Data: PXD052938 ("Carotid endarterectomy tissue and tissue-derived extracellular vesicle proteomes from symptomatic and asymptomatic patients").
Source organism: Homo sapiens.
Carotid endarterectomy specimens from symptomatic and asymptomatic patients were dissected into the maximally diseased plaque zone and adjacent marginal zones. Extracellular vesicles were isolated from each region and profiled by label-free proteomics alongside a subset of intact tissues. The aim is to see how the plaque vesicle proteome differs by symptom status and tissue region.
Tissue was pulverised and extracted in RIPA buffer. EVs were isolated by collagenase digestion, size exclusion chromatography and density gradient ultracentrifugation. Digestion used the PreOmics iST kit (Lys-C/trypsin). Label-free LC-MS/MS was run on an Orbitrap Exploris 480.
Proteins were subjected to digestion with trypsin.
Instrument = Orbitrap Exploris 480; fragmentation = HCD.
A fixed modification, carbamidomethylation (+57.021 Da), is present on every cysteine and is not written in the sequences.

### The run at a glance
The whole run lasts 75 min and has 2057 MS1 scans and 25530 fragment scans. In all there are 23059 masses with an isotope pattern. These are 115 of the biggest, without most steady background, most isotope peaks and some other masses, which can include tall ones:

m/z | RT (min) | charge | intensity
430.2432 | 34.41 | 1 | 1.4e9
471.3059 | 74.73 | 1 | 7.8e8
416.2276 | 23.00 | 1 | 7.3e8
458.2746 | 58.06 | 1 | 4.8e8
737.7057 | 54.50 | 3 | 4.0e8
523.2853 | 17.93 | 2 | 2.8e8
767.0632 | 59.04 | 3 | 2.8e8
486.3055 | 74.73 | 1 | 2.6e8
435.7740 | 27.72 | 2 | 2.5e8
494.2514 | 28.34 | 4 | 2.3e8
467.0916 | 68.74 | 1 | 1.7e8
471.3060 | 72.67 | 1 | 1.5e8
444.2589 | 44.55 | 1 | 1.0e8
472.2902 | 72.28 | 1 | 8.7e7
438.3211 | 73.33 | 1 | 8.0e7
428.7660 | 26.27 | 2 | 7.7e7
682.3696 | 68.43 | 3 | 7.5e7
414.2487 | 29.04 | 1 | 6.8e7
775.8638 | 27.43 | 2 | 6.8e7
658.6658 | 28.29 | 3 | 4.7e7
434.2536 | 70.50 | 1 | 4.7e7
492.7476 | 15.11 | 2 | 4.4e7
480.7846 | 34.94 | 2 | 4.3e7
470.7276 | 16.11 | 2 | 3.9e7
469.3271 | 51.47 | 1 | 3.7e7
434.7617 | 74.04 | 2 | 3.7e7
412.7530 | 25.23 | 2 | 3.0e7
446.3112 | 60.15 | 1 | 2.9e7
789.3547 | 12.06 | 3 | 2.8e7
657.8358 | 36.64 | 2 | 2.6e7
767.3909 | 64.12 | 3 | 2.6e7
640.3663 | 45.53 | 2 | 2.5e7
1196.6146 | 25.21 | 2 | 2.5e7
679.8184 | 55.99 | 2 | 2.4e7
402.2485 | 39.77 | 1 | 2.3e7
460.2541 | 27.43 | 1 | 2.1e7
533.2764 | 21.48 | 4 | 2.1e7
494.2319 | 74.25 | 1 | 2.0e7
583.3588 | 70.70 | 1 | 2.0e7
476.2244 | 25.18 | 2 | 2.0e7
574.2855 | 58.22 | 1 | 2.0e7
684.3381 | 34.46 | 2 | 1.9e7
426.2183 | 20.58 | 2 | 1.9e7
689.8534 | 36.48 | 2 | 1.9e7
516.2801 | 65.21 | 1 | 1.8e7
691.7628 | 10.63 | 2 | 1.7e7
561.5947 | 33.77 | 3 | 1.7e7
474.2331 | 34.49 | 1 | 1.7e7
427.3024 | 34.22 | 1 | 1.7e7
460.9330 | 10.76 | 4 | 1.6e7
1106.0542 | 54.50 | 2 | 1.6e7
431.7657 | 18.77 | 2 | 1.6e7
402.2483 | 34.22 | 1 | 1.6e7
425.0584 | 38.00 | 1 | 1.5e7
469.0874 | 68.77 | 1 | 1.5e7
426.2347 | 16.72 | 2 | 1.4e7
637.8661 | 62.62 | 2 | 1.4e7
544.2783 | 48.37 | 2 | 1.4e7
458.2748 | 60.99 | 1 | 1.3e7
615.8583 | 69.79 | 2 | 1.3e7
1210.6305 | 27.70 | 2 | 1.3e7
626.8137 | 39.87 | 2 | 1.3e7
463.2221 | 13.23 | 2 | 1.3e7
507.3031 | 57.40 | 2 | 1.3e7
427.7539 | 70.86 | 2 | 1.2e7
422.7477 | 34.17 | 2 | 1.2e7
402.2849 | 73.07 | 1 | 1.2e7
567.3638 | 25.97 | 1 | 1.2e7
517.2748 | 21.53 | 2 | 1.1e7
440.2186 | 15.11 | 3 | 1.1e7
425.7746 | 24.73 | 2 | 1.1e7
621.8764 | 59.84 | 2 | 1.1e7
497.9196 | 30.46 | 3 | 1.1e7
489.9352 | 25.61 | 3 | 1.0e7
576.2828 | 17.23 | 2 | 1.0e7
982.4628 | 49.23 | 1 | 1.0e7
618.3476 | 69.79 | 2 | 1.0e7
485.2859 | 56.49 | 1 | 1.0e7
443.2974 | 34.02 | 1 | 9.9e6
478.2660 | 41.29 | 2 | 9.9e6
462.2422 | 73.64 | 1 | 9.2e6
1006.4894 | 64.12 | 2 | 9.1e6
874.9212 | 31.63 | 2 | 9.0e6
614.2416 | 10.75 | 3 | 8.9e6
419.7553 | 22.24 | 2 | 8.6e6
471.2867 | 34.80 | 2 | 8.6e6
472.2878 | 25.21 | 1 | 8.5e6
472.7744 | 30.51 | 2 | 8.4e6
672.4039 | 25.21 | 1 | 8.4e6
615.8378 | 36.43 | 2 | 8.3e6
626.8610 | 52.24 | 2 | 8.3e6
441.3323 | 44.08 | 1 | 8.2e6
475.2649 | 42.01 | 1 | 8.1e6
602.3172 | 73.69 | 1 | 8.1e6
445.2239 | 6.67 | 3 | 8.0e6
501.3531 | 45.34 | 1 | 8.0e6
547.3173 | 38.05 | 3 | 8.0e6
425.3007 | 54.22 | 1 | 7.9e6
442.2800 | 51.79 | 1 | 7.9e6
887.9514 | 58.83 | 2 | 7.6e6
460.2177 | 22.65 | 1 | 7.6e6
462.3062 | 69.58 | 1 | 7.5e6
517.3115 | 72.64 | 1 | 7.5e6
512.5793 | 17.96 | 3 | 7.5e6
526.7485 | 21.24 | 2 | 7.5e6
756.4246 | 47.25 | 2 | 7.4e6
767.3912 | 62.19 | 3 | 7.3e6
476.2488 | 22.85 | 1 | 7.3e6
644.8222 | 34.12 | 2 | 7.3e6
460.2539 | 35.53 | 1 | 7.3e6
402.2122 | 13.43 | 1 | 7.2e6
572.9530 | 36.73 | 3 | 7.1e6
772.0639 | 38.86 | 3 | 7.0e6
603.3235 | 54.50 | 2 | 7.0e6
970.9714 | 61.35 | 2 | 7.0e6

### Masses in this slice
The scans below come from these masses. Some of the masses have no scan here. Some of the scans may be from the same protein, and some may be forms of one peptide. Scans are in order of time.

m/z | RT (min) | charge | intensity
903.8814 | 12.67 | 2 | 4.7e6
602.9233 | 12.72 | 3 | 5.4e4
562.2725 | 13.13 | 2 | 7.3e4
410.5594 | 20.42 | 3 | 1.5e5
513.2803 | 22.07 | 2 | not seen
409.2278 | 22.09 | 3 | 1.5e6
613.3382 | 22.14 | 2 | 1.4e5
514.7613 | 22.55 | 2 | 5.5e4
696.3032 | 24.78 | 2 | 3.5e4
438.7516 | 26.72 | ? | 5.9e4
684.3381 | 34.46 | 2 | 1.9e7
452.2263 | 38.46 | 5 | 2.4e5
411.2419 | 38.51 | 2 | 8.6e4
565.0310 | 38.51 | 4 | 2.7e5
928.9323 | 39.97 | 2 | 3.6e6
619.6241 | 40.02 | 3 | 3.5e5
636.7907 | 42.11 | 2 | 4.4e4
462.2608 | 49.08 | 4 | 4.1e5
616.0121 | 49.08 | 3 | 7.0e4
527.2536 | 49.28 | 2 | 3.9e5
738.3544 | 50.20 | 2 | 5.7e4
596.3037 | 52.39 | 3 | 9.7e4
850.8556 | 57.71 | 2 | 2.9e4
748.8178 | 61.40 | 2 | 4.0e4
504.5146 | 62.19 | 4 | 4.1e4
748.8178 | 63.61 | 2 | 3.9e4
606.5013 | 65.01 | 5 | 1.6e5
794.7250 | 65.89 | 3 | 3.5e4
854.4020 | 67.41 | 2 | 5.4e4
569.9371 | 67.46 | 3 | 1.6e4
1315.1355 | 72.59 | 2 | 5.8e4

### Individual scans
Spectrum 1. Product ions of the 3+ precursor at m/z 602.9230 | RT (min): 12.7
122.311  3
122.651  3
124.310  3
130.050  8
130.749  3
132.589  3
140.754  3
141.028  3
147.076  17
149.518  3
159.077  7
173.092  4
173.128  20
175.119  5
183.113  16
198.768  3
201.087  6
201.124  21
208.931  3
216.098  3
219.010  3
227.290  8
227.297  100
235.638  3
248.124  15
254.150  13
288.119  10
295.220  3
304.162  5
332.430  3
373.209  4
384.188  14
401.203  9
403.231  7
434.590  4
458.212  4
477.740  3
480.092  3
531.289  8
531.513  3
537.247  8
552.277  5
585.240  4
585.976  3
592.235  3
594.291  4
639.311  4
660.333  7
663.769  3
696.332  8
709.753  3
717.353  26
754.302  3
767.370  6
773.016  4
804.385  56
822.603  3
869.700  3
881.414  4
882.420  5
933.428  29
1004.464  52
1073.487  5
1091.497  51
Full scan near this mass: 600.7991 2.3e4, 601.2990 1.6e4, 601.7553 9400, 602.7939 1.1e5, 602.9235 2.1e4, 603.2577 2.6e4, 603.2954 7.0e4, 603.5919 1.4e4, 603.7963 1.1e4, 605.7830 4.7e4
Top candidate: APNTPASGANGDGSM[+15.9949]SQTQ [0.90]
Protein: Protease 1 (P15636, Achromobacter lyticus), a common contaminant
Fragment matches:
147.076 → y1 +Q
248.124 → y2 +T
754.302 → y7
384.188 → b4
552.277 → b6 +PA
639.311 → b7 +S
696.332 → b8 +G
767.370 → b9 +A
881.414 → b10 +N
130.050 → y1-NH3
592.235 → y5-H2O

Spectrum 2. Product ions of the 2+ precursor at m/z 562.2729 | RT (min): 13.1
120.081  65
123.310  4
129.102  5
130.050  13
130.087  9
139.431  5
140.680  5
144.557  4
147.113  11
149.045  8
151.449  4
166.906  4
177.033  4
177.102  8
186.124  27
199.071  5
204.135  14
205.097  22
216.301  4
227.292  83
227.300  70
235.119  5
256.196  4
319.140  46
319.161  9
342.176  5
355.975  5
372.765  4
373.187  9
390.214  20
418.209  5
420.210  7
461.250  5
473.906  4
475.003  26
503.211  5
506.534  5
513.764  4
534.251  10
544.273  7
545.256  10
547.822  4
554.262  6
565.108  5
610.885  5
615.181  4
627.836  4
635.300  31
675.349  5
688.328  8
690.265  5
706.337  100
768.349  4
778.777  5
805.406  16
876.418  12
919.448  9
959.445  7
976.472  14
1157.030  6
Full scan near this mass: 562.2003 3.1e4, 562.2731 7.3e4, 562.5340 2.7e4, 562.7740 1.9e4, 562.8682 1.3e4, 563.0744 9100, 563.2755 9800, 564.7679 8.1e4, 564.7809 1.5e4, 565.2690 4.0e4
Top candidate: FGNVATNTDGK [0.99]
Protein: Fibrinogen beta chain (FGB, P02675)
Fragment matches:
147.113 → y1 +K
204.135 → y2 +G
319.161 → y3 +D
420.210 → y4 +T
534.251 → y5 +N
635.300 → y6 +T
706.337 → y7 +A
805.406 → y8 +V
919.448 → y9 +N
976.472 → y10 +G
205.097 → b2 +FG
319.140 → b3 +N
418.209 → b4 +V
129.102 → y1-H2O
130.087 → y1-NH3
186.124 → y2-H2O
688.328 → y7-H2O
959.445 → y10-NH3
177.102 → a2
390.214 → a4
342.176 → int GNVA
120.081 → imm(F)

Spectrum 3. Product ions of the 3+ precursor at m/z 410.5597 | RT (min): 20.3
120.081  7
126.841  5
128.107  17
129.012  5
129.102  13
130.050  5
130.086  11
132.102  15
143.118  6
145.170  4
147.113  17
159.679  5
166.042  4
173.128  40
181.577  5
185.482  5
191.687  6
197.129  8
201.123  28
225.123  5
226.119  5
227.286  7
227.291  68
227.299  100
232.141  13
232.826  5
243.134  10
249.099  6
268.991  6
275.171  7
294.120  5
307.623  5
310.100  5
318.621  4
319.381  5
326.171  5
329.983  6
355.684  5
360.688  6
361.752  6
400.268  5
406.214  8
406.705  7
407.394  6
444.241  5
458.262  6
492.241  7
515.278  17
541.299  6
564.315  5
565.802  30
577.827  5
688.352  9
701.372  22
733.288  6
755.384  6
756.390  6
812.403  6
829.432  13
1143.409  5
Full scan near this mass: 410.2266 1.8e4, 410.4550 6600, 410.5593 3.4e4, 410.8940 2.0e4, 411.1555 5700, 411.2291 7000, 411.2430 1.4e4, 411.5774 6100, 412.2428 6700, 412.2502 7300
Top candidate: VTSIQHW[+3.9949]VQK [0.90]
Protein: Haptoglobin-related protein (HPR, P00739)
Fragment matches:
147.113 → y1 +K
275.171 → y2 +Q
564.315 → y4 +W[+3.9949]V
701.372 → y5 +H
829.432 → y6 +Q
515.278 → y8^2 +SI
565.802 → y9^2 +T
201.123 → b2 +VT
129.102 → y1-H2O
130.086 → y1-NH3
812.403 → y6-NH3
406.705 → y6-NH3^2
173.128 → a2

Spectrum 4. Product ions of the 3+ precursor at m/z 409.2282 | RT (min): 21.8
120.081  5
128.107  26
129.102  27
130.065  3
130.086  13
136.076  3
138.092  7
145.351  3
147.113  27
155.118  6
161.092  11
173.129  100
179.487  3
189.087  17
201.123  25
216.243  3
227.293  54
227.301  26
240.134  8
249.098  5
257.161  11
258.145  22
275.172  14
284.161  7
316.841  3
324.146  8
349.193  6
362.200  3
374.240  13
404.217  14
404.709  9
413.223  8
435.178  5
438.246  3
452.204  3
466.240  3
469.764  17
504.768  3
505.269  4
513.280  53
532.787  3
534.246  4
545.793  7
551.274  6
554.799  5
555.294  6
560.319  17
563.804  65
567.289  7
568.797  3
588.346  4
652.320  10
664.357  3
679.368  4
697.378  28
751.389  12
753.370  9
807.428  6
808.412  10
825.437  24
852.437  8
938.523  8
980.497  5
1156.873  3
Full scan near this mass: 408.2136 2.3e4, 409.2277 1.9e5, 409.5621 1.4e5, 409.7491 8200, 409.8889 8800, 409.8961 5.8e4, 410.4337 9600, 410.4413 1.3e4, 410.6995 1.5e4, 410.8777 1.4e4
Against scan 3, the neutral mass is about 3.99 Da lighter. Recurring here: scan 3's b2, y1 and y2. Shifted by that mass, divided by the ion's charge: scan 3's y4 to 560.319, y5 to 697.378, y6 to 825.437, y8^2 to 513.280, y9^2 to 563.804.
Top candidate: VTSIQHWVQK [0.99]
Protein: Haptoglobin-related protein (HPR, P00739)
Fragment matches:
147.113 → y1 +K
275.172 → y2 +Q
138.092 → y2^2
374.240 → y3 +V
560.319 → y4 +W
697.378 → y5 +H
349.193 → y5^2
825.437 → y6 +Q
413.223 → y6^2
938.523 → y7 +I
469.764 → y7^2
513.280 → y8^2 +S
563.804 → y9^2 +T
201.123 → b2 +VT
852.437 → b7
129.102 → y1-H2O
130.086 → y1-NH3
257.161 → y2-H2O
258.145 → y2-NH3
808.412 → y6-NH3
404.709 → y6-NH3^2
504.768 → y8-NH3^2
554.799 → y9-H2O^2
555.294 → y9-NH3^2
173.129 → a2
161.092 → int TS-CO
189.087 → int TS
324.146 → int HW
452.204 → int QHW
466.240 → int SIQH
551.274 → int QHWV

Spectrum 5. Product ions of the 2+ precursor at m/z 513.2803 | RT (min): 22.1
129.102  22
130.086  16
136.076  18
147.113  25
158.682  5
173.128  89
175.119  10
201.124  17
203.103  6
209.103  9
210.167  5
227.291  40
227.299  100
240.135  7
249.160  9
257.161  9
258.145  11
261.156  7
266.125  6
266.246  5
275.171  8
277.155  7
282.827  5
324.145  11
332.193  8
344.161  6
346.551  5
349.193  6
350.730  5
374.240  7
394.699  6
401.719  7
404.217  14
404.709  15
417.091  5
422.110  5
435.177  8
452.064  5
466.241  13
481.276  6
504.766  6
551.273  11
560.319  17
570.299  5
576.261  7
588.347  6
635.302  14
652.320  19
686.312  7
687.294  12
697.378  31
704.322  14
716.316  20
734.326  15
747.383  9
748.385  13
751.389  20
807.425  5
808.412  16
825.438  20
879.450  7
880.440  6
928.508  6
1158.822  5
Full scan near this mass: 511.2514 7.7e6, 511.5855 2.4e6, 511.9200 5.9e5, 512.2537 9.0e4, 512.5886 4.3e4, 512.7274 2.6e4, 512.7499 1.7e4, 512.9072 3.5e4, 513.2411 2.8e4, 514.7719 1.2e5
Against scan 4, the neutral mass is about 200.12 Da lighter. Recurring here: scan 4's y1, y2, y3, y4, y5, y5^2 and y6. Moved by the same mass: scan 4's b7 to 652.320 (b5 here).
Top candidate: SIQHWVQK [0.99]
Protein: Haptoglobin-related protein (HPR, P00739)
Fragment matches:
147.113 → y1 +K
275.171 → y2 +Q
374.240 → y3 +V
560.319 → y4 +W
697.378 → y5 +H
349.193 → y5^2
825.438 → y6 +Q
201.124 → b2 +SI
466.241 → b4 +QH
652.320 → b5 +W
751.389 → b6 +V
879.450 → b7 +Q
129.102 → y1-H2O
130.086 → y1-NH3
257.161 → y2-H2O
258.145 → y2-NH3
808.412 → y6-NH3
404.709 → y6-NH3^2
173.128 → a2
504.766 → prec-NH3^2
266.125 → int QH
324.145 → int HW
551.273 → int QHWV

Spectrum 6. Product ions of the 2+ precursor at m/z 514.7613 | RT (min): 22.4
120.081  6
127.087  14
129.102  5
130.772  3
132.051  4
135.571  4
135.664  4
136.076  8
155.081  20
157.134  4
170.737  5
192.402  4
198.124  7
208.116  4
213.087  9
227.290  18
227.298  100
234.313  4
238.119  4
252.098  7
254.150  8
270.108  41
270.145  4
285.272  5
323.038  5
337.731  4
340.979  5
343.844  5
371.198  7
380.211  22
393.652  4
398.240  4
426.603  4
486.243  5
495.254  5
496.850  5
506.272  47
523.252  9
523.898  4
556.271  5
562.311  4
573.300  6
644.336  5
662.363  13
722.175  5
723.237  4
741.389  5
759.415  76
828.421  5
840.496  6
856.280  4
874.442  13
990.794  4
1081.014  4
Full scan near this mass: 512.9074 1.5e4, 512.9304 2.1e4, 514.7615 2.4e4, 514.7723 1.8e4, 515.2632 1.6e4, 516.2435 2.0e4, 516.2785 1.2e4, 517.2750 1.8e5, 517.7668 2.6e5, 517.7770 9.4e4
Top candidate: GPDPGVPAYR [0.99]
Protein: Thrombospondin-2 (THBS2, P35442)
Fragment matches:
506.272 → y4
662.363 → y6 +GV
759.415 → y7 +P
380.211 → y7^2
874.442 → y8 +D
155.081 → b2 +GP
270.108 → b3 +D
523.252 → b6 +PGV
252.098 → b3-H2O
127.087 → a2
495.254 → a6
213.087 → int PD
254.150 → int PGV
136.076 → imm(Y)

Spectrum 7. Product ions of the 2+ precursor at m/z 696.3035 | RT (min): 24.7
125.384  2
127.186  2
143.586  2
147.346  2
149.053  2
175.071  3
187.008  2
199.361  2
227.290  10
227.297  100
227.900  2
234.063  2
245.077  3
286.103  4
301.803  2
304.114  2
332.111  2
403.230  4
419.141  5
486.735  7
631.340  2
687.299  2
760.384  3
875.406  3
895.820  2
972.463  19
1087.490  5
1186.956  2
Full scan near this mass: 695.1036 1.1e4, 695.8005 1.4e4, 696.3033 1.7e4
Top candidate: EDQEEELEDVR isolated at M+1 [0.75]
Protein: Unconventional myosin-XVIIIb (MYO18B, Q8IUG5), if the peptide is right
Fragment matches:
631.340 → y5
760.384 → y6 +E
245.077 → b2 +ED
687.299 → prec-NH3^2

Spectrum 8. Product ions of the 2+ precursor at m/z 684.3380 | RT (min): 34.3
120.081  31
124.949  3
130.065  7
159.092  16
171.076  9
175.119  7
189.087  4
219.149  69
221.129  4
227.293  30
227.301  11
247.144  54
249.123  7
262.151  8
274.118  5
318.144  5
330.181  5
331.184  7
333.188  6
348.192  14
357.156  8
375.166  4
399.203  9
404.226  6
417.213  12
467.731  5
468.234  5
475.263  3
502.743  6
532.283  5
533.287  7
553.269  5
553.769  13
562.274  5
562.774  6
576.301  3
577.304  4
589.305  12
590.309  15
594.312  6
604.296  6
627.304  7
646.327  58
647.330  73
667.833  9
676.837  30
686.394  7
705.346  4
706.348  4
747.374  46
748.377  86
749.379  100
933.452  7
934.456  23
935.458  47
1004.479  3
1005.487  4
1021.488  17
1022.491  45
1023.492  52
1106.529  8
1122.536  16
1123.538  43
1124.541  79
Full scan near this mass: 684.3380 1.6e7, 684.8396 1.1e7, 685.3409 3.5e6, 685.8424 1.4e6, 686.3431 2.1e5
Top candidate: VFTSWTGGGAAASR [0.99]
Protein: Protease 1 (P15636, Achromobacter lyticus), a common contaminant
Fragment matches:
175.119 → y1 +R
262.151 → y2 +S
333.188 → y3 +A
404.226 → y4 +A
475.263 → y5 +A
532.283 → y6 +G
589.305 → y7 +G
646.327 → y8 +G
747.374 → y9 +T
933.452 → y10 +W
247.144 → b2 +VF
348.192 → b3 +T
1106.529 → b12
330.181 → b3-H2O
417.213 → b4-H2O
219.149 → a2
357.156 → int TSW-H2O
375.166 → int TSW
120.081 → imm(F)
159.092 → imm(W)

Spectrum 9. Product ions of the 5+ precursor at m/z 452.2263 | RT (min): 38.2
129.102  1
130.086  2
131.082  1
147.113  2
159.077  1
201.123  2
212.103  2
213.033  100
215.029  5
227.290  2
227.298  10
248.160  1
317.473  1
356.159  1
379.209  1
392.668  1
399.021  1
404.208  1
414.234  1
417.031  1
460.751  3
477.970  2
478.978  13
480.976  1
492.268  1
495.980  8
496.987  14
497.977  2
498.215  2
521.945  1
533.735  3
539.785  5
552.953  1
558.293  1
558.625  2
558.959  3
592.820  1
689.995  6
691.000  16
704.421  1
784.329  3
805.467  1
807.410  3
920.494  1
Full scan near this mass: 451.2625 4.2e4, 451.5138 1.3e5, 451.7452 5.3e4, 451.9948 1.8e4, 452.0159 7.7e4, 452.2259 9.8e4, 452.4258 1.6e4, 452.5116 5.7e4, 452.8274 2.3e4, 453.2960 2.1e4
Top candidate: VAHVDDM[+15.9949]PNALSALSDLHAHK [0.85]
Protein: Hemoglobin subunit alpha (HBA1, P69905) (or a close relative)
Fragment matches:
147.113 → y1 +K
492.268 → y4 +HAH
807.410 → y7 +SDL
404.208 → y7^2
920.494 → y8 +L
460.751 → y8^2
539.785 → y10^2 +SA
784.329 → b7
392.668 → b7^2
498.215 → b9^2 +PN
533.735 → b10^2 +A
129.102 → y1-H2O
130.086 → y1-NH3

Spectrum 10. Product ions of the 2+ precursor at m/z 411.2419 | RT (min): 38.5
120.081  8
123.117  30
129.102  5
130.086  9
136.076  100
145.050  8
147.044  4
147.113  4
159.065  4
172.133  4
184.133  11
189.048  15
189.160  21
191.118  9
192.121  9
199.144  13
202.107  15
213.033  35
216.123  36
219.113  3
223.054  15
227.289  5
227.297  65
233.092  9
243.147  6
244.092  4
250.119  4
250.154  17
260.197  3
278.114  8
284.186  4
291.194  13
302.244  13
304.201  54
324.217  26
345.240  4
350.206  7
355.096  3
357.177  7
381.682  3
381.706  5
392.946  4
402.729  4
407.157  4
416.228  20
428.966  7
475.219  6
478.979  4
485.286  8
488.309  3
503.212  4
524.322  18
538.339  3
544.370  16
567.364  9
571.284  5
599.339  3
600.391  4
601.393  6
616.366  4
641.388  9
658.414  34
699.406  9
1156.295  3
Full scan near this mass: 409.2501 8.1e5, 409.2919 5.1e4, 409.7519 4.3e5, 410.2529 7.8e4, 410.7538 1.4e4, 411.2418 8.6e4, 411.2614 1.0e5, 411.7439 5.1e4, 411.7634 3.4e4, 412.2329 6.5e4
Top candidate: YGLDLLK [0.80]
Protein: Olfactomedin-like protein 2B (OLFML2B, Q68BL8), if the peptide is right
Fragment matches:
147.113 → y1 +K
260.197 → y2 +L
488.309 → y4 +DL
601.393 → y5 +L
658.414 → y6 +G
129.102 → y1-H2O
130.086 → y1-NH3
641.388 → y6-NH3
402.729 → prec-NH3^2
136.076 → imm(Y)

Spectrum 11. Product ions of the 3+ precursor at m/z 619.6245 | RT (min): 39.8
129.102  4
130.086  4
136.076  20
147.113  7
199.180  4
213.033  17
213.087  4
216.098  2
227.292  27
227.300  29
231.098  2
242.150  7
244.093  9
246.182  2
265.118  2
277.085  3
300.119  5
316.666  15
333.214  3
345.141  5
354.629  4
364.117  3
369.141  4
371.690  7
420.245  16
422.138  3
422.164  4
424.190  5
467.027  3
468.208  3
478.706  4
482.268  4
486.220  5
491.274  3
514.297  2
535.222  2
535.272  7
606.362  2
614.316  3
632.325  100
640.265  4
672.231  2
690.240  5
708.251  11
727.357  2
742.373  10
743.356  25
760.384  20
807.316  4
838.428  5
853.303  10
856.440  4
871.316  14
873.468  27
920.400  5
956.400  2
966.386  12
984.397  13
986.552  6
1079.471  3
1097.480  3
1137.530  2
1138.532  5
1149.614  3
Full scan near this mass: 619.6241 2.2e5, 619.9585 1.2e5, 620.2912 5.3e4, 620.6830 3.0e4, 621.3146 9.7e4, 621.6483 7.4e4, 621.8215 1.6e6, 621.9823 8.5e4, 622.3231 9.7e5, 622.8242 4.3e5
Top candidate: GGETSEM[+15.9949]YLIQPDSSVK [0.99]
Protein: Fibrinogen beta chain (FGB, P02675)
Fragment matches:
147.113 → y1 +K
246.182 → y2 +V
333.214 → y3 +S
420.245 → y4 +S
535.272 → y5 +D
632.325 → y6 +P
316.666 → y6^2
760.384 → y7 +Q
873.468 → y8 +I
986.552 → y9 +L
1149.614 → y10 +Y
244.093 → b3 +GGE
345.141 → b4 +T
708.251 → b7 +SEM[+15.9949]
871.316 → b8 +Y
984.397 → b9 +L
1097.480 → b10 +I
129.102 → y1-H2O
130.086 → y1-NH3
614.316 → y6-H2O
742.373 → y7-H2O
743.356 → y7-NH3
371.690 → y7-H2O^2
856.440 → y8-NH3
690.240 → b7-H2O
807.316 → b8-CH4SO
853.303 → b8-H2O
920.400 → b9-CH4SO
966.386 → b9-H2O
1079.471 → b10-H2O
216.098 → a3
956.400 → a9
213.087 → int PD
231.098 → int ET
242.150 → int IQ
277.085 → int EM[+15.9949]
300.119 → int PDS
364.117 → int SEM[+15.9949]
424.190 → int M[+15.9949]YL
486.220 → int PDSSV
136.076 → imm(Y)

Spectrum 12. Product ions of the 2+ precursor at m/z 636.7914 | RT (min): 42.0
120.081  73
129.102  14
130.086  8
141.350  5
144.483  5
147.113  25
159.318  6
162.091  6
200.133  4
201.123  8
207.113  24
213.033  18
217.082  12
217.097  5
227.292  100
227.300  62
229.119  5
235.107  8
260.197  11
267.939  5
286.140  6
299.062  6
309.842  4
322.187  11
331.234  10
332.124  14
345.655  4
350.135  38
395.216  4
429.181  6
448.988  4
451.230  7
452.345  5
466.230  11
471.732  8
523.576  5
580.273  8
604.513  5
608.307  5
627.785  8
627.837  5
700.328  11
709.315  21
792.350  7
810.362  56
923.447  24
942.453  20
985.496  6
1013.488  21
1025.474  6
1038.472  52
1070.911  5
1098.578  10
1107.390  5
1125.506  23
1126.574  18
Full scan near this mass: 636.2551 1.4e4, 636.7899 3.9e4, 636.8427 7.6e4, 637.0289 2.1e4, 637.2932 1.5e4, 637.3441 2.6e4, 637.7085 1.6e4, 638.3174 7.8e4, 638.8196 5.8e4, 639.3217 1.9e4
Top candidate: FSDLTEEEFR [0.99]
Protein: Cathepsin F (CTSF, Q9UBX1)
Fragment matches:
322.187 → y2 +FR
451.230 → y3 +E
580.273 → y4 +E
709.315 → y5 +E
810.362 → y6 +T
923.447 → y7 +L
1038.472 → y8 +D
1125.506 → y9 +S
235.107 → b2 +FS
350.135 → b3 +D
792.350 → y6-H2O
217.097 → b2-H2O
332.124 → b3-H2O
207.113 → a2
627.785 → prec-H2O^2
201.123 → int DL-CO
229.119 → int DL
120.081 → imm(F)

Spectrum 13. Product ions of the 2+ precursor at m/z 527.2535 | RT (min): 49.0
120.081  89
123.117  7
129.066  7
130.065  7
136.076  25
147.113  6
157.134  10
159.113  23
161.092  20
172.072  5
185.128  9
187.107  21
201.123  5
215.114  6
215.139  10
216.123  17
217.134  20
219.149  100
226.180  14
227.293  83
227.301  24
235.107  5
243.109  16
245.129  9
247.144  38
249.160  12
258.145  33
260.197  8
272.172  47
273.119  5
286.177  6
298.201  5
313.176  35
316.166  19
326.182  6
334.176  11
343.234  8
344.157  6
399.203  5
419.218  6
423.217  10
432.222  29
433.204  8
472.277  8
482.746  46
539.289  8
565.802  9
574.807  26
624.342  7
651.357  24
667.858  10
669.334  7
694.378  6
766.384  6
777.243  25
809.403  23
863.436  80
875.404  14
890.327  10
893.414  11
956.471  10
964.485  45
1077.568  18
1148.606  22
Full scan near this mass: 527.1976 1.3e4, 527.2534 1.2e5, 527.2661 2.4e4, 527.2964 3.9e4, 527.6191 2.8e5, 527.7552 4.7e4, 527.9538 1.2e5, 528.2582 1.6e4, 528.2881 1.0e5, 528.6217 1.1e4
Top candidate: VFTSWTGGGAA [0.40]
Protein: Protease 1 (P15636, Achromobacter lyticus), a common contaminant, if the peptide is right
Fragment matches:
161.092 → y2 +AA
433.204 → y6
247.144 → b2 +VF
893.414 → b9
875.404 → b9-H2O
219.149 → a2
172.072 → int GGG
243.109 → int GGGA
273.119 → int TGGG
120.081 → imm(F)

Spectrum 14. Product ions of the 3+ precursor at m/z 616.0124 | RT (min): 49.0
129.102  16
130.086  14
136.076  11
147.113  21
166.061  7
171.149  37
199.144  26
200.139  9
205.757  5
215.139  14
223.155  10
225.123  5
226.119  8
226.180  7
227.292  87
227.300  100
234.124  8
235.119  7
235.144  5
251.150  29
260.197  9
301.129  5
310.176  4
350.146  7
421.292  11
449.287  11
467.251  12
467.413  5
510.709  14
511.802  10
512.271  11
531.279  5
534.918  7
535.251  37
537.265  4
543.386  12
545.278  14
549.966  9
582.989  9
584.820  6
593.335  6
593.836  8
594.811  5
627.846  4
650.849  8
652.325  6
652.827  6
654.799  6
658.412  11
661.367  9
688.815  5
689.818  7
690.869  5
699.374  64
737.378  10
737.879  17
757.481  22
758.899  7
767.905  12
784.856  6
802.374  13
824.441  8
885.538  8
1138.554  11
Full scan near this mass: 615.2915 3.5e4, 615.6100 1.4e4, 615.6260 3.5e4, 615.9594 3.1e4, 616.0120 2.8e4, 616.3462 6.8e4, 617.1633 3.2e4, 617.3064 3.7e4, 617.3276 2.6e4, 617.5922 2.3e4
Top candidate: VVLHPN[+0.9840]YHQVDIGLIK [0.99]
Protein: Haptoglobin-related protein (HPR, P00739)
Fragment matches:
147.113 → y1 +K
260.197 → y2 +I
543.386 → y5 +IGL
658.412 → y6 +D
757.481 → y7 +V
885.538 → y8 +Q
511.802 → y9^2 +H
593.335 → y10^2 +Y
650.849 → y11^2 +N[+0.9840]
699.374 → y12^2 +P
767.905 → y13^2 +H
512.271 → y13^3
549.966 → y14^3 +L
582.989 → y15^3 +V
199.144 → b2 +VV
449.287 → b4 +LH
661.367 → b6 +PN[+0.9840]
545.278 → b9^2 +YHQ
594.811 → b10^2 +V
652.325 → b11^2 +D
737.378 → b13^2 +IG
129.102 → y1-H2O
130.086 → y1-NH3
584.820 → y10-NH3^2
758.899 → y13-H2O^2
171.149 → a2
421.292 → a4
350.146 → int HPN[+0.9840]
136.076 → imm(Y)
593.836 → y10^2 M+1
652.827 → b11^2 M+1
737.879 → b13^2 M+1

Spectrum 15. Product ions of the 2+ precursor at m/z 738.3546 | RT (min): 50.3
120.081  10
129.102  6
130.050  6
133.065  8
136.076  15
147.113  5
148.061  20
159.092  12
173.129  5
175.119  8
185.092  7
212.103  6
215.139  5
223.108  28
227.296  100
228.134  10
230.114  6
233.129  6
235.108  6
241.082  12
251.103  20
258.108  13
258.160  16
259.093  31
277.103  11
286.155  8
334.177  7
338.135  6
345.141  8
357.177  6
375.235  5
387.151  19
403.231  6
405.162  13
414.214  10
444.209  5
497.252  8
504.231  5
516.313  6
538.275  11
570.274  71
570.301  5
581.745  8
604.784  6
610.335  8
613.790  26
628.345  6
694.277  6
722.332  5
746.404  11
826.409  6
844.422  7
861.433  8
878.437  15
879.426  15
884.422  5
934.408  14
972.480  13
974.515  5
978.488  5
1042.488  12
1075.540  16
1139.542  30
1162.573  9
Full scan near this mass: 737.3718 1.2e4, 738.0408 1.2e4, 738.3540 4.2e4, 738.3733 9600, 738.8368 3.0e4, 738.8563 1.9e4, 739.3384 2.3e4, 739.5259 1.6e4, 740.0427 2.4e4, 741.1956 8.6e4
Top candidate: WVQTLSEQVQEE [0.99]
Protein: Apolipoprotein E (APOE, P02649)
Fragment matches:
148.061 → y1 +E
277.103 → y2 +E
405.162 → y3 +Q
504.231 → y4 +V
286.155 → b2 +WV
414.214 → b3 +Q
628.345 → b5 +TL
844.422 → b7 +SE
972.480 → b8 +Q
130.050 → y1-H2O
259.093 → y2-H2O
387.151 → y3-H2O
497.252 → b4-H2O
610.335 → b5-H2O
826.409 → b7-H2O
258.160 → a2
345.141 → int SEQ
357.177 → int EQV
444.209 → int SEQV
159.092 → imm(W)

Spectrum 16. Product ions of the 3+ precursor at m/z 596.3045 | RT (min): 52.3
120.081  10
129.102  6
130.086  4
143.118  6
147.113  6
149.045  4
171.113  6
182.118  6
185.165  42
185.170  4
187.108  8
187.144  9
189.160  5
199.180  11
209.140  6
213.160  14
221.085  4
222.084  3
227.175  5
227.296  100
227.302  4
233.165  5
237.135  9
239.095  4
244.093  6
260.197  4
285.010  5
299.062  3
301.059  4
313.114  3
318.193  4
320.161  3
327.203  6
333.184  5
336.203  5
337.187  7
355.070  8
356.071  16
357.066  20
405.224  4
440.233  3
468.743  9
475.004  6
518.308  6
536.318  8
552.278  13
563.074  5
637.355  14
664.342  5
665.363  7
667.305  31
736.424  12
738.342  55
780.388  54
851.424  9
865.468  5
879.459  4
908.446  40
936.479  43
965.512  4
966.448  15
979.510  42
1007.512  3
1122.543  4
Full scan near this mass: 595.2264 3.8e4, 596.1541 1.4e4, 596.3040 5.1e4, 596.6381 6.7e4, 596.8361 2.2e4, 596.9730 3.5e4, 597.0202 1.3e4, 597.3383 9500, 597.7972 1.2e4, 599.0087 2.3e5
Top candidate: HVVSLEDVGLADSQW[+3.9949]K [0.90]
Protein: Thrombospondin-2 (THBS2, P35442)
Fragment matches:
147.113 → y1 +K
337.187 → y2 +W[+3.9949]
552.278 → y4 +SQ
667.305 → y5 +D
738.342 → y6 +A
851.424 → y7 +L
908.446 → y8 +G
1007.512 → y9 +V
1122.543 → y10 +D
237.135 → b2 +HV
336.203 → b3 +V
536.318 → b5 +SL
665.363 → b6 +E
333.184 → b6^2
780.388 → b7 +D
879.459 → b8 +V
440.233 → b8^2
936.479 → b9 +G
468.743 → b9^2
129.102 → y1-H2O
130.086 → y1-NH3
320.161 → y2-NH3
318.193 → b3-H2O
405.224 → b4-H2O
518.308 → b5-H2O
209.140 → a2
143.118 → int GL-CO
171.113 → int GL
187.108 → int VS

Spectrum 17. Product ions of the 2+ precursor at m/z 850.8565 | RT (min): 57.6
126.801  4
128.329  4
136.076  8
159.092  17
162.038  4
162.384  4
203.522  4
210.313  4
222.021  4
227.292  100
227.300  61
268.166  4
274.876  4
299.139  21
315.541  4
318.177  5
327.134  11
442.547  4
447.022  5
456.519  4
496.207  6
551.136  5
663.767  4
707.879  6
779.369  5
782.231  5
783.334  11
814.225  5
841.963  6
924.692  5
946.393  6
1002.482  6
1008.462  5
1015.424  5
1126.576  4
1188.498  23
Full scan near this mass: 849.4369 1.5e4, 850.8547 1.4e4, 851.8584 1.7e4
Top candidate: YYWGGQYTWDM[+31.9898]AK [0.35]
Protein: Fibrinogen beta chain (FGB, P02675), if the peptide is right
Fragment matches:
496.207 → y4
783.334 → y6 +TW
946.393 → y7 +Y
1188.498 → y10 +GGQ
327.134 → b2 +YY
299.139 → a2
136.076 → imm(Y)
159.092 → imm(W)

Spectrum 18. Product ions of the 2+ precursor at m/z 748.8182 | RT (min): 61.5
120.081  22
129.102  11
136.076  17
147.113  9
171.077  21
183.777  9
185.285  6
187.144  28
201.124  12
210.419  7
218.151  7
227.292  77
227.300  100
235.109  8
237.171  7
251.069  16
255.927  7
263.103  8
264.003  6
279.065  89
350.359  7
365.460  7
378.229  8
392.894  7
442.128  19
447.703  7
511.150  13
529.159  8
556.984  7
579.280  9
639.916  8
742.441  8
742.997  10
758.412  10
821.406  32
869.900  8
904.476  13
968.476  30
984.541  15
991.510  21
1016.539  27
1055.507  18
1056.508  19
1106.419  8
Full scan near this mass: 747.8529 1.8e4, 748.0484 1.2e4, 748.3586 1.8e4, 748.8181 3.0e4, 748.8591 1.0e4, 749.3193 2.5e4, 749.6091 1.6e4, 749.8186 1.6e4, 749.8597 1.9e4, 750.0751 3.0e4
Top candidate: DM[+31.9898]YSFLEDM[+15.9949]GLK [0.85]
Protein: Alpha-2-macroglobulin (A2M, P01023)
Fragment matches:
147.113 → y1 +K
579.280 → y5
821.406 → y7 +LE
968.476 → y8 +F
1055.507 → y9 +S
279.065 → b2 +DM[+31.9898]
442.128 → b3 +Y
529.159 → b4 +S
129.102 → y1-H2O
904.476 → y8-CH4SO
991.510 → y9-CH4SO
511.150 → b4-H2O
251.069 → a2
120.081 → imm(F)
136.076 → imm(Y)
1056.508 → y9 M+1

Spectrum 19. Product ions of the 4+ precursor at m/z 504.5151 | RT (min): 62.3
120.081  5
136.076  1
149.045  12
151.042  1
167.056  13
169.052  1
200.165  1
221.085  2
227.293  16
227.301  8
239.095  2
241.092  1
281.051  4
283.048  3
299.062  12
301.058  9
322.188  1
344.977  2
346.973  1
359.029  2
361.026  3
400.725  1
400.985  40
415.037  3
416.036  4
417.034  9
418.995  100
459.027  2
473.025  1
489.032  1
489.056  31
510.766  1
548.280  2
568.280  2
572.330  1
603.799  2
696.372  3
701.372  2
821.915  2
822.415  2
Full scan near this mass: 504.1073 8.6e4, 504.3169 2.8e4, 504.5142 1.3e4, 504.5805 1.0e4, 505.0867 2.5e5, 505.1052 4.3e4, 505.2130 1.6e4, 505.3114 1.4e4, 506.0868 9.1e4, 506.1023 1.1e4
Top candidate: FPKPPEIAN[+0.9840]GYVEHLFR [0.90]
Protein: Haptoglobin-related protein (HPR, P00739)
Fragment matches:
322.188 → y2 +FR
572.330 → y4 +HL
701.372 → y5 +E
400.725 → y6^2 +V
510.766 → y8^2 +GY
568.280 → y9^2 +N[+0.9840]
603.799 → y10^2 +A
821.915 → y14^2
548.280 → y14^3
696.372 → b6
120.081 → imm(F)
136.076 → imm(Y)
822.415 → y14^2 M+1

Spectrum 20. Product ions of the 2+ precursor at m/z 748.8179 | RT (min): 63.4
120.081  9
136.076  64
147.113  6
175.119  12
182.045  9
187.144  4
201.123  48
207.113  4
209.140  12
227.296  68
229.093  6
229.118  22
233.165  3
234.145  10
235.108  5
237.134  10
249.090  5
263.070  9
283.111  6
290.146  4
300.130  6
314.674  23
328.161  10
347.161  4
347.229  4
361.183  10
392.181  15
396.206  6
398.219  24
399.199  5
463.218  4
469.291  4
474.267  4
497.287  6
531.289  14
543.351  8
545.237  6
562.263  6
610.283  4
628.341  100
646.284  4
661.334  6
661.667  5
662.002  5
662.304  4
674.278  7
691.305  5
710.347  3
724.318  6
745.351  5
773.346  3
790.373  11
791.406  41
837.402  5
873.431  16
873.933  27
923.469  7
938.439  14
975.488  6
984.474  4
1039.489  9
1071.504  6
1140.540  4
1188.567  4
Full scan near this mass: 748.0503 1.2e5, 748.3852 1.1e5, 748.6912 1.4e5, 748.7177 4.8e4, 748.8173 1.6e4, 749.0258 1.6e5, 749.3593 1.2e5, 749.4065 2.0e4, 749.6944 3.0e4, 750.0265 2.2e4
Top candidate: DM[+15.9949]YSFLEDM[+31.9898]GLK [0.70]
Protein: Alpha-2-macroglobulin (A2M, P01023), if the peptide is right
Fragment matches:
147.113 → y1 +K
724.318 → y6
837.402 → y7 +L
984.474 → y8 +F
1071.504 → y9 +S
691.305 → y11^2 +M[+15.9949]Y
263.070 → b2 +DM[+15.9949]
463.218 → y4-NH3
120.081 → imm(F)
136.076 → imm(Y)

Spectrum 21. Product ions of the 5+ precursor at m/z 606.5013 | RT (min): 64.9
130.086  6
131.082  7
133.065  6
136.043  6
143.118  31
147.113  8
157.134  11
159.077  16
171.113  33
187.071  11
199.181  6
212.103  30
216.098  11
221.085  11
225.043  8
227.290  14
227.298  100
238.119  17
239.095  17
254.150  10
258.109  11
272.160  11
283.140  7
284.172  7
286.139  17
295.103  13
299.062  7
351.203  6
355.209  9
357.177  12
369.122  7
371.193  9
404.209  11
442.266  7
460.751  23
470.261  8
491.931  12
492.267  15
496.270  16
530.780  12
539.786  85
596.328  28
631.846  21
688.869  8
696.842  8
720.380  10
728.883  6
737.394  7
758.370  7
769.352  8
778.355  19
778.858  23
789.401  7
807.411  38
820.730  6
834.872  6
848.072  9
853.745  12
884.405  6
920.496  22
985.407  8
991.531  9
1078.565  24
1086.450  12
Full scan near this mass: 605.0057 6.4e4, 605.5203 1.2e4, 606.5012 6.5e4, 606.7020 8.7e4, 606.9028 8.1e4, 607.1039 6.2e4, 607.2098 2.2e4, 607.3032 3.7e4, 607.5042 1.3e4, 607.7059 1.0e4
Relative to scan 9, this peptide measures about 771.38 Da heavier. Recurring here: scan 9's y1, y4, y7, y7^2, y8, y8^2 and y10^2. Moved by the same mass, divided by the ion's charge: scan 9's b7^2 to 778.355 (b15^2 here).
Top candidate: VADALTNAVAHVDDM[+31.9898]PNALSALSDLHAHK [0.85]
Protein: Hemoglobin subunit alpha (HBA1, P69905) (or a close relative)
Fragment matches:
147.113 → y1 +K
284.172 → y2 +H
355.209 → y3 +A
492.267 → y4 +H
720.380 → y6 +DL
807.411 → y7 +S
404.209 → y7^2
920.496 → y8 +L
460.751 → y8^2
991.531 → y9 +A
496.270 → y9^2
1078.565 → y10 +S
539.786 → y10^2
596.328 → y11^2 +L
631.846 → y12^2 +A
688.869 → y13^2 +N
737.394 → y14^2 +P
491.931 → y14^3
758.370 → y21^3
853.745 → y24^3 +TNA
171.113 → b2 +VA
286.139 → b3 +D
357.177 → b4 +A
470.261 → b5 +L
696.842 → b14^2
778.355 → b15^2 +M[+31.9898]
130.086 → y1-NH3
789.401 → y7-H2O
530.780 → y10-H2O^2
728.883 → y14-NH3^2
769.352 → b15-H2O^2
143.118 → a2
442.266 → a5
131.082 → int SA-CO
159.077 → int SA
187.071 → int AD
212.103 → int PN
216.098 → int TN
254.150 → int ALS-H2O
258.109 → int ADA
272.160 → int ALS
283.140 → int PNA
371.193 → int ADAL
778.858 → b15^2 M+1

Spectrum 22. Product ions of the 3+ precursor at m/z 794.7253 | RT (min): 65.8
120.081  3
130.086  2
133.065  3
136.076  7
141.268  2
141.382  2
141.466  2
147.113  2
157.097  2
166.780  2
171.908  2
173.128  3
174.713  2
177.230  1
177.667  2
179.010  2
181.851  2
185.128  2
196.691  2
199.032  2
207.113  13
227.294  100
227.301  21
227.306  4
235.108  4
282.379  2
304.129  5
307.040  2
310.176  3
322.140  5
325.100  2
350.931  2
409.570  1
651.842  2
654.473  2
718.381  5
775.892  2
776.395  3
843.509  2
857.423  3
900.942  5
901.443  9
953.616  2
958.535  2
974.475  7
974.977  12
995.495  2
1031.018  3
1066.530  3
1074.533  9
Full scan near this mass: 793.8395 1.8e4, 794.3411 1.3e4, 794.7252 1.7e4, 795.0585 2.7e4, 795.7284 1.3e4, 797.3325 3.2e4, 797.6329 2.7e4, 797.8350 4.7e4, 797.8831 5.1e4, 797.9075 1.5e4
Top candidate: AYSLFSYN[+0.9840]TQGRDNELLVYK [0.85]
Protein: Serum amyloid P-component (APCS, P02743)
Fragment matches:
147.113 → y1 +K
310.176 → y2 +Y
718.381 → y12^2
775.892 → y13^2 +N[+0.9840]
857.423 → y14^2 +Y
900.942 → y15^2 +S
974.475 → y16^2 +F
1031.018 → y17^2 +L
1074.533 → y18^2 +S
235.108 → b2 +AY
322.140 → b3 +S
130.086 → y1-NH3
304.129 → b3-H2O
207.113 → a2
120.081 → imm(F)
136.076 → imm(Y)
901.443 → y15^2 M+1
974.977 → y16^2 M+1

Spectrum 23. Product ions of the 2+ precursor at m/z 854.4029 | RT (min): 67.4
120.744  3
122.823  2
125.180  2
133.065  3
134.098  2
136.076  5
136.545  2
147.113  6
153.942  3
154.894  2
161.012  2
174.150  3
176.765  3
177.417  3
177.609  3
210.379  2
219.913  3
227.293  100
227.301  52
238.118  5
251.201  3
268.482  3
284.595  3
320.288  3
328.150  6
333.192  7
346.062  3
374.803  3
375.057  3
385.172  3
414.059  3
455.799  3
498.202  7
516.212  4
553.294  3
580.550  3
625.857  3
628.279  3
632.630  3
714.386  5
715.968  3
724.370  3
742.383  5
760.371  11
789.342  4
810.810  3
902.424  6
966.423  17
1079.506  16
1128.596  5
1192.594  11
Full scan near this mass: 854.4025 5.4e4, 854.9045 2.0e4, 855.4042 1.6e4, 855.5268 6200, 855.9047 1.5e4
Top candidate: MGPTELLIEM[+15.9949]EDWK [0.90]
Protein: Fibrinogen beta chain (FGB, P02675)
Fragment matches:
147.113 → y1 +K
333.192 → y2 +W
966.423 → y7
1079.506 → y8 +L
1192.594 → y9 +L
760.371 → y12^2 +PTE
516.212 → b5
742.383 → b7 +LL
789.342 → y6-CH4SO
902.424 → y7-CH4SO
1128.596 → y9-CH4SO
498.202 → b5-H2O
724.370 → b7-H2O
714.386 → a7
328.150 → int PTE
385.172 → int GPTE

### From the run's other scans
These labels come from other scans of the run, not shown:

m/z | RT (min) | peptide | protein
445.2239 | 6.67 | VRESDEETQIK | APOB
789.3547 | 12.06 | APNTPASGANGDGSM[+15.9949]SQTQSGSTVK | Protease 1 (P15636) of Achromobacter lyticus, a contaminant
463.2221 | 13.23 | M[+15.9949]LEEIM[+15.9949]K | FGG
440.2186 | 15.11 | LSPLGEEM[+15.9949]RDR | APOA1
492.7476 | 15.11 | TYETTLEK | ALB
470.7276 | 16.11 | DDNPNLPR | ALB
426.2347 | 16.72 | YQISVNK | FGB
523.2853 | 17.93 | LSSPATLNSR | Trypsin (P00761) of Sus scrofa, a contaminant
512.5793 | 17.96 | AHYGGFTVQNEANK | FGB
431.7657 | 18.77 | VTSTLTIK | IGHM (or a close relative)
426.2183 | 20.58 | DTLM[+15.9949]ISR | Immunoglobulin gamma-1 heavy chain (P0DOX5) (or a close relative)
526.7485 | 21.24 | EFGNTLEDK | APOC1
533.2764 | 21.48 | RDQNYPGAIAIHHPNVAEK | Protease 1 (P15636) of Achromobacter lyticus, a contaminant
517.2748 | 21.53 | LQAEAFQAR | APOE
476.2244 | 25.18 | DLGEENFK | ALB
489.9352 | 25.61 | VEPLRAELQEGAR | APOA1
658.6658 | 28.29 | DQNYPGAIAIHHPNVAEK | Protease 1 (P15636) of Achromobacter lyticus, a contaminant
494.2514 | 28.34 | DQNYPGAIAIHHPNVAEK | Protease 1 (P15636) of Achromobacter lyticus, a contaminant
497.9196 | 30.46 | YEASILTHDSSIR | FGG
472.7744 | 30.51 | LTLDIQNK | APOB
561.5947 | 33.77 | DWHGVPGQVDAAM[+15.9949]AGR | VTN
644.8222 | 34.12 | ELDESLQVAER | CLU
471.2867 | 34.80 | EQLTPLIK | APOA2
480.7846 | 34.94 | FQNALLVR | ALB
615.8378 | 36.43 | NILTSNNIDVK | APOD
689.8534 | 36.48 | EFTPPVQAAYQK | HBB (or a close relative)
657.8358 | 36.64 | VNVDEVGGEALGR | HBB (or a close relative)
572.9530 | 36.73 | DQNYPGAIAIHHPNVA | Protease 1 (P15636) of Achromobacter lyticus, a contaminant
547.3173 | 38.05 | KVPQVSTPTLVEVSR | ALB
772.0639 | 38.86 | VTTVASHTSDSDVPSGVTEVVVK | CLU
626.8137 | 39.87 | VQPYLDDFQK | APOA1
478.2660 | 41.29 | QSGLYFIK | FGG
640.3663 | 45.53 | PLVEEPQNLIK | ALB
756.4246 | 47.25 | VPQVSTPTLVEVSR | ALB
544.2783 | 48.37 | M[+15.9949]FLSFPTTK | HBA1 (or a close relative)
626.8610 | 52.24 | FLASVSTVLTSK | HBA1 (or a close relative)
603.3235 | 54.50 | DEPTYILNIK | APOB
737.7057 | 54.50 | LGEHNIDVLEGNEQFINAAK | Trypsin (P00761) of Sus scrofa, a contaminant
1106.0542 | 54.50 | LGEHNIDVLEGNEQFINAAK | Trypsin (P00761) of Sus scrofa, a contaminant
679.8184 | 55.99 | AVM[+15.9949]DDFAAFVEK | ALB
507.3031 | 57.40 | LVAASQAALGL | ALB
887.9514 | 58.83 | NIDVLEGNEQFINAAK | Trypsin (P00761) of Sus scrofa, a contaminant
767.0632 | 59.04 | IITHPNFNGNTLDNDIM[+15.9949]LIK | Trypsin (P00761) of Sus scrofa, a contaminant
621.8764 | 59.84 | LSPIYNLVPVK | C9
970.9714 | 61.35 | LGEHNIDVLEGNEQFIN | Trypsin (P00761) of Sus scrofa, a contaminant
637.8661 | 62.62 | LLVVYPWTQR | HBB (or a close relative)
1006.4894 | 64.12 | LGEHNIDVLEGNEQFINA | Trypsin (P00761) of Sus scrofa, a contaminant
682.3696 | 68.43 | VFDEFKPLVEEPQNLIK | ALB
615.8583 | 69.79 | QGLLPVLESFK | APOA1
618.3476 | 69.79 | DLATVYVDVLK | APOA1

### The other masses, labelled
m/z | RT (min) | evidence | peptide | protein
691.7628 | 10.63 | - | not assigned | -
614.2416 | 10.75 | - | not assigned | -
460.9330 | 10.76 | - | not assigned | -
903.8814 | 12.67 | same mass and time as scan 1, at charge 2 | APNTPASGANGDGSM[+15.9949]SQTQ | Protease 1 (P15636) of Achromobacter lyticus, a contaminant
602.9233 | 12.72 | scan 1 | APNTPASGANGDGSM[+15.9949]SQTQ | Protease 1 (P15636) of Achromobacter lyticus, a contaminant
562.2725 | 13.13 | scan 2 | FGNVATNTDGK | FGB
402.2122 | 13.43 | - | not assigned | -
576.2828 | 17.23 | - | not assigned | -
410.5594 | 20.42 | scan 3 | VTSIQHW[+3.9949]VQK | HPR
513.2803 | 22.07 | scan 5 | SIQHWVQK | HPR
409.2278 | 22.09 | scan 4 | VTSIQHWVQK | HPR
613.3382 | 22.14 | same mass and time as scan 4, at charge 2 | VTSIQHWVQK | HPR
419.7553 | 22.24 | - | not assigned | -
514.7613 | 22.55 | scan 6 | GPDPGVPAYR | THBS2
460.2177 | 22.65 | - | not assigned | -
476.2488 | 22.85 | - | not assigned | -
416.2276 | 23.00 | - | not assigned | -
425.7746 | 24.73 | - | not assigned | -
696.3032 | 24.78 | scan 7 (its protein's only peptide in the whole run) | EDQEEELEDVR isolated at M+1 (uncertain) | MYO18B, if the peptide is right (rests on one peptide)
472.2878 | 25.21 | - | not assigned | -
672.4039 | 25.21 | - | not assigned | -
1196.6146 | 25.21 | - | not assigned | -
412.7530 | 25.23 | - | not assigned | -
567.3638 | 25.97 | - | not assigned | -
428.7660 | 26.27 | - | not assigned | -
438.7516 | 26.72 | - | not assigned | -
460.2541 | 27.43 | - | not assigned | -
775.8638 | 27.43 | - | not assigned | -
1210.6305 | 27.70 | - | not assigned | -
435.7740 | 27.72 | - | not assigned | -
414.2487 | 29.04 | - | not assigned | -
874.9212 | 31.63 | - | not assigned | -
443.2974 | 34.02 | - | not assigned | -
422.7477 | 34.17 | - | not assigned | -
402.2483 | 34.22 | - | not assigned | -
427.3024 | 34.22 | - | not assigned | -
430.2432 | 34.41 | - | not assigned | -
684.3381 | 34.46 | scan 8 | VFTSWTGGGAAASR | Protease 1 (P15636) of Achromobacter lyticus, a contaminant
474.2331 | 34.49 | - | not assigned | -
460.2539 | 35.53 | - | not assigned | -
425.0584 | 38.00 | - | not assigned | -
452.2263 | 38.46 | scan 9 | VAHVDDM[+15.9949]PNALSALSDLHAHK | HBA1 (or a close relative)
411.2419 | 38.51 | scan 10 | YGLDLLK (uncertain) | OLFML2B, if the peptide is right
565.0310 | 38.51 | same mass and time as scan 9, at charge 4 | VAHVDDM[+15.9949]PNALSALSDLHAHK | HBA1 (or a close relative)
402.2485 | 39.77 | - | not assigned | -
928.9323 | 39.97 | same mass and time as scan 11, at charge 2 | GGETSEM[+15.9949]YLIQPDSSVK | FGB
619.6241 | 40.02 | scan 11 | GGETSEM[+15.9949]YLIQPDSSVK | FGB
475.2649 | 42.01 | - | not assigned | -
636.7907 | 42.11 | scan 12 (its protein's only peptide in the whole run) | FSDLTEEEFR | CTSF (rests on one peptide)
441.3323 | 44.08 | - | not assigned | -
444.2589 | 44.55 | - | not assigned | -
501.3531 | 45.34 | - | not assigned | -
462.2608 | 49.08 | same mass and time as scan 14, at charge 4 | VVLHPN[+0.9840]YHQVDIGLIK | HPR
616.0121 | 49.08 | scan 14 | VVLHPN[+0.9840]YHQVDIGLIK | HPR
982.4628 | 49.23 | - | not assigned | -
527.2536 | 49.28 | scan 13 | VFTSWTGGGAA (only a guess) | Protease 1 (P15636) of Achromobacter lyticus, a contaminant, if the peptide is right
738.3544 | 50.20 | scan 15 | WVQTLSEQVQEE | APOE
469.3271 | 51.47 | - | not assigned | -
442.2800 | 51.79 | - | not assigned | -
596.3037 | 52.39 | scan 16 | HVVSLEDVGLADSQW[+3.9949]K | THBS2
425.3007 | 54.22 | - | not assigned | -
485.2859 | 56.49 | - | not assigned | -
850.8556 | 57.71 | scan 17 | YYWGGQYTWDM[+31.9898]AK (only a guess) | FGB, if the peptide is right
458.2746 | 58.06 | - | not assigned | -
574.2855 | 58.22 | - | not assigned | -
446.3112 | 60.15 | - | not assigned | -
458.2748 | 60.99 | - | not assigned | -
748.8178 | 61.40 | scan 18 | DM[+31.9898]YSFLEDM[+15.9949]GLK | A2M
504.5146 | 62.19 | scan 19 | FPKPPEIAN[+0.9840]GYVEHLFR | HPR
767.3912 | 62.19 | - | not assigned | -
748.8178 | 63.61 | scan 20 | DM[+15.9949]YSFLEDM[+31.9898]GLK (uncertain) | A2M, if the peptide is right
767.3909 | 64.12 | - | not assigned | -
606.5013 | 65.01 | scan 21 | VADALTNAVAHVDDM[+31.9898]PNALSALSDLHAHK | HBA1 (or a close relative)
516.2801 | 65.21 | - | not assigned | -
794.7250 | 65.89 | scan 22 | AYSLFSYN[+0.9840]TQGRDNELLVYK | APCS
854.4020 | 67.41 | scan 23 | MGPTELLIEM[+15.9949]EDWK | FGB
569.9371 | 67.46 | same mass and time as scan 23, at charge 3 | MGPTELLIEM[+15.9949]EDWK | FGB
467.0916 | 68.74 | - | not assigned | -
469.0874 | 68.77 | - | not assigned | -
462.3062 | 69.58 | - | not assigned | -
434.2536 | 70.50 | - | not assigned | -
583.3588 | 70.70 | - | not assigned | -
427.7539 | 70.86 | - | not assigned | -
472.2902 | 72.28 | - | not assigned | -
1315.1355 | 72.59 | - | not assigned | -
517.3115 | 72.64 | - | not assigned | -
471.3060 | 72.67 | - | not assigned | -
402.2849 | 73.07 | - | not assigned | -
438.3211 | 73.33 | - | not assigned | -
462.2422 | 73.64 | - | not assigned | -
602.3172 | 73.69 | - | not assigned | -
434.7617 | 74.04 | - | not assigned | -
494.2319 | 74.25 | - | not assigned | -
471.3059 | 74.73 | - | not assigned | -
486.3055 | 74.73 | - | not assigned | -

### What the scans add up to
- Scans 1 and 8: 2 peptides of Protease 1 (P15636, Achromobacter lyticus), a common contaminant. These scans cover residues 287-305 and 435-448 of its 653 residues. Scan 13 may belong here too.
- Scans 2, 11 and 23: 3 peptides of Fibrinogen beta chain (FGB, P02675). These scans cover residues 248-264, 303-313 and 335-348 of its 491 residues. Scan 17 may belong here too.
- Scans 3, 4, 5, 14 and 19: 4 peptides of Haptoglobin-related protein (HPR, P00739). These scans cover residues 34-50, 178-193 and 334-343 of its 348 residues.
- Scans 6 and 16: 2 peptides of Thrombospondin-2 (THBS2, P35442). These scans cover residues 47-56 and 135-150 of its 1172 residues.
- Scans 9 and 21: 2 peptides of Hemoglobin subunit alpha (HBA1, P69905). These scans cover residues 63-91 of its 142 residues.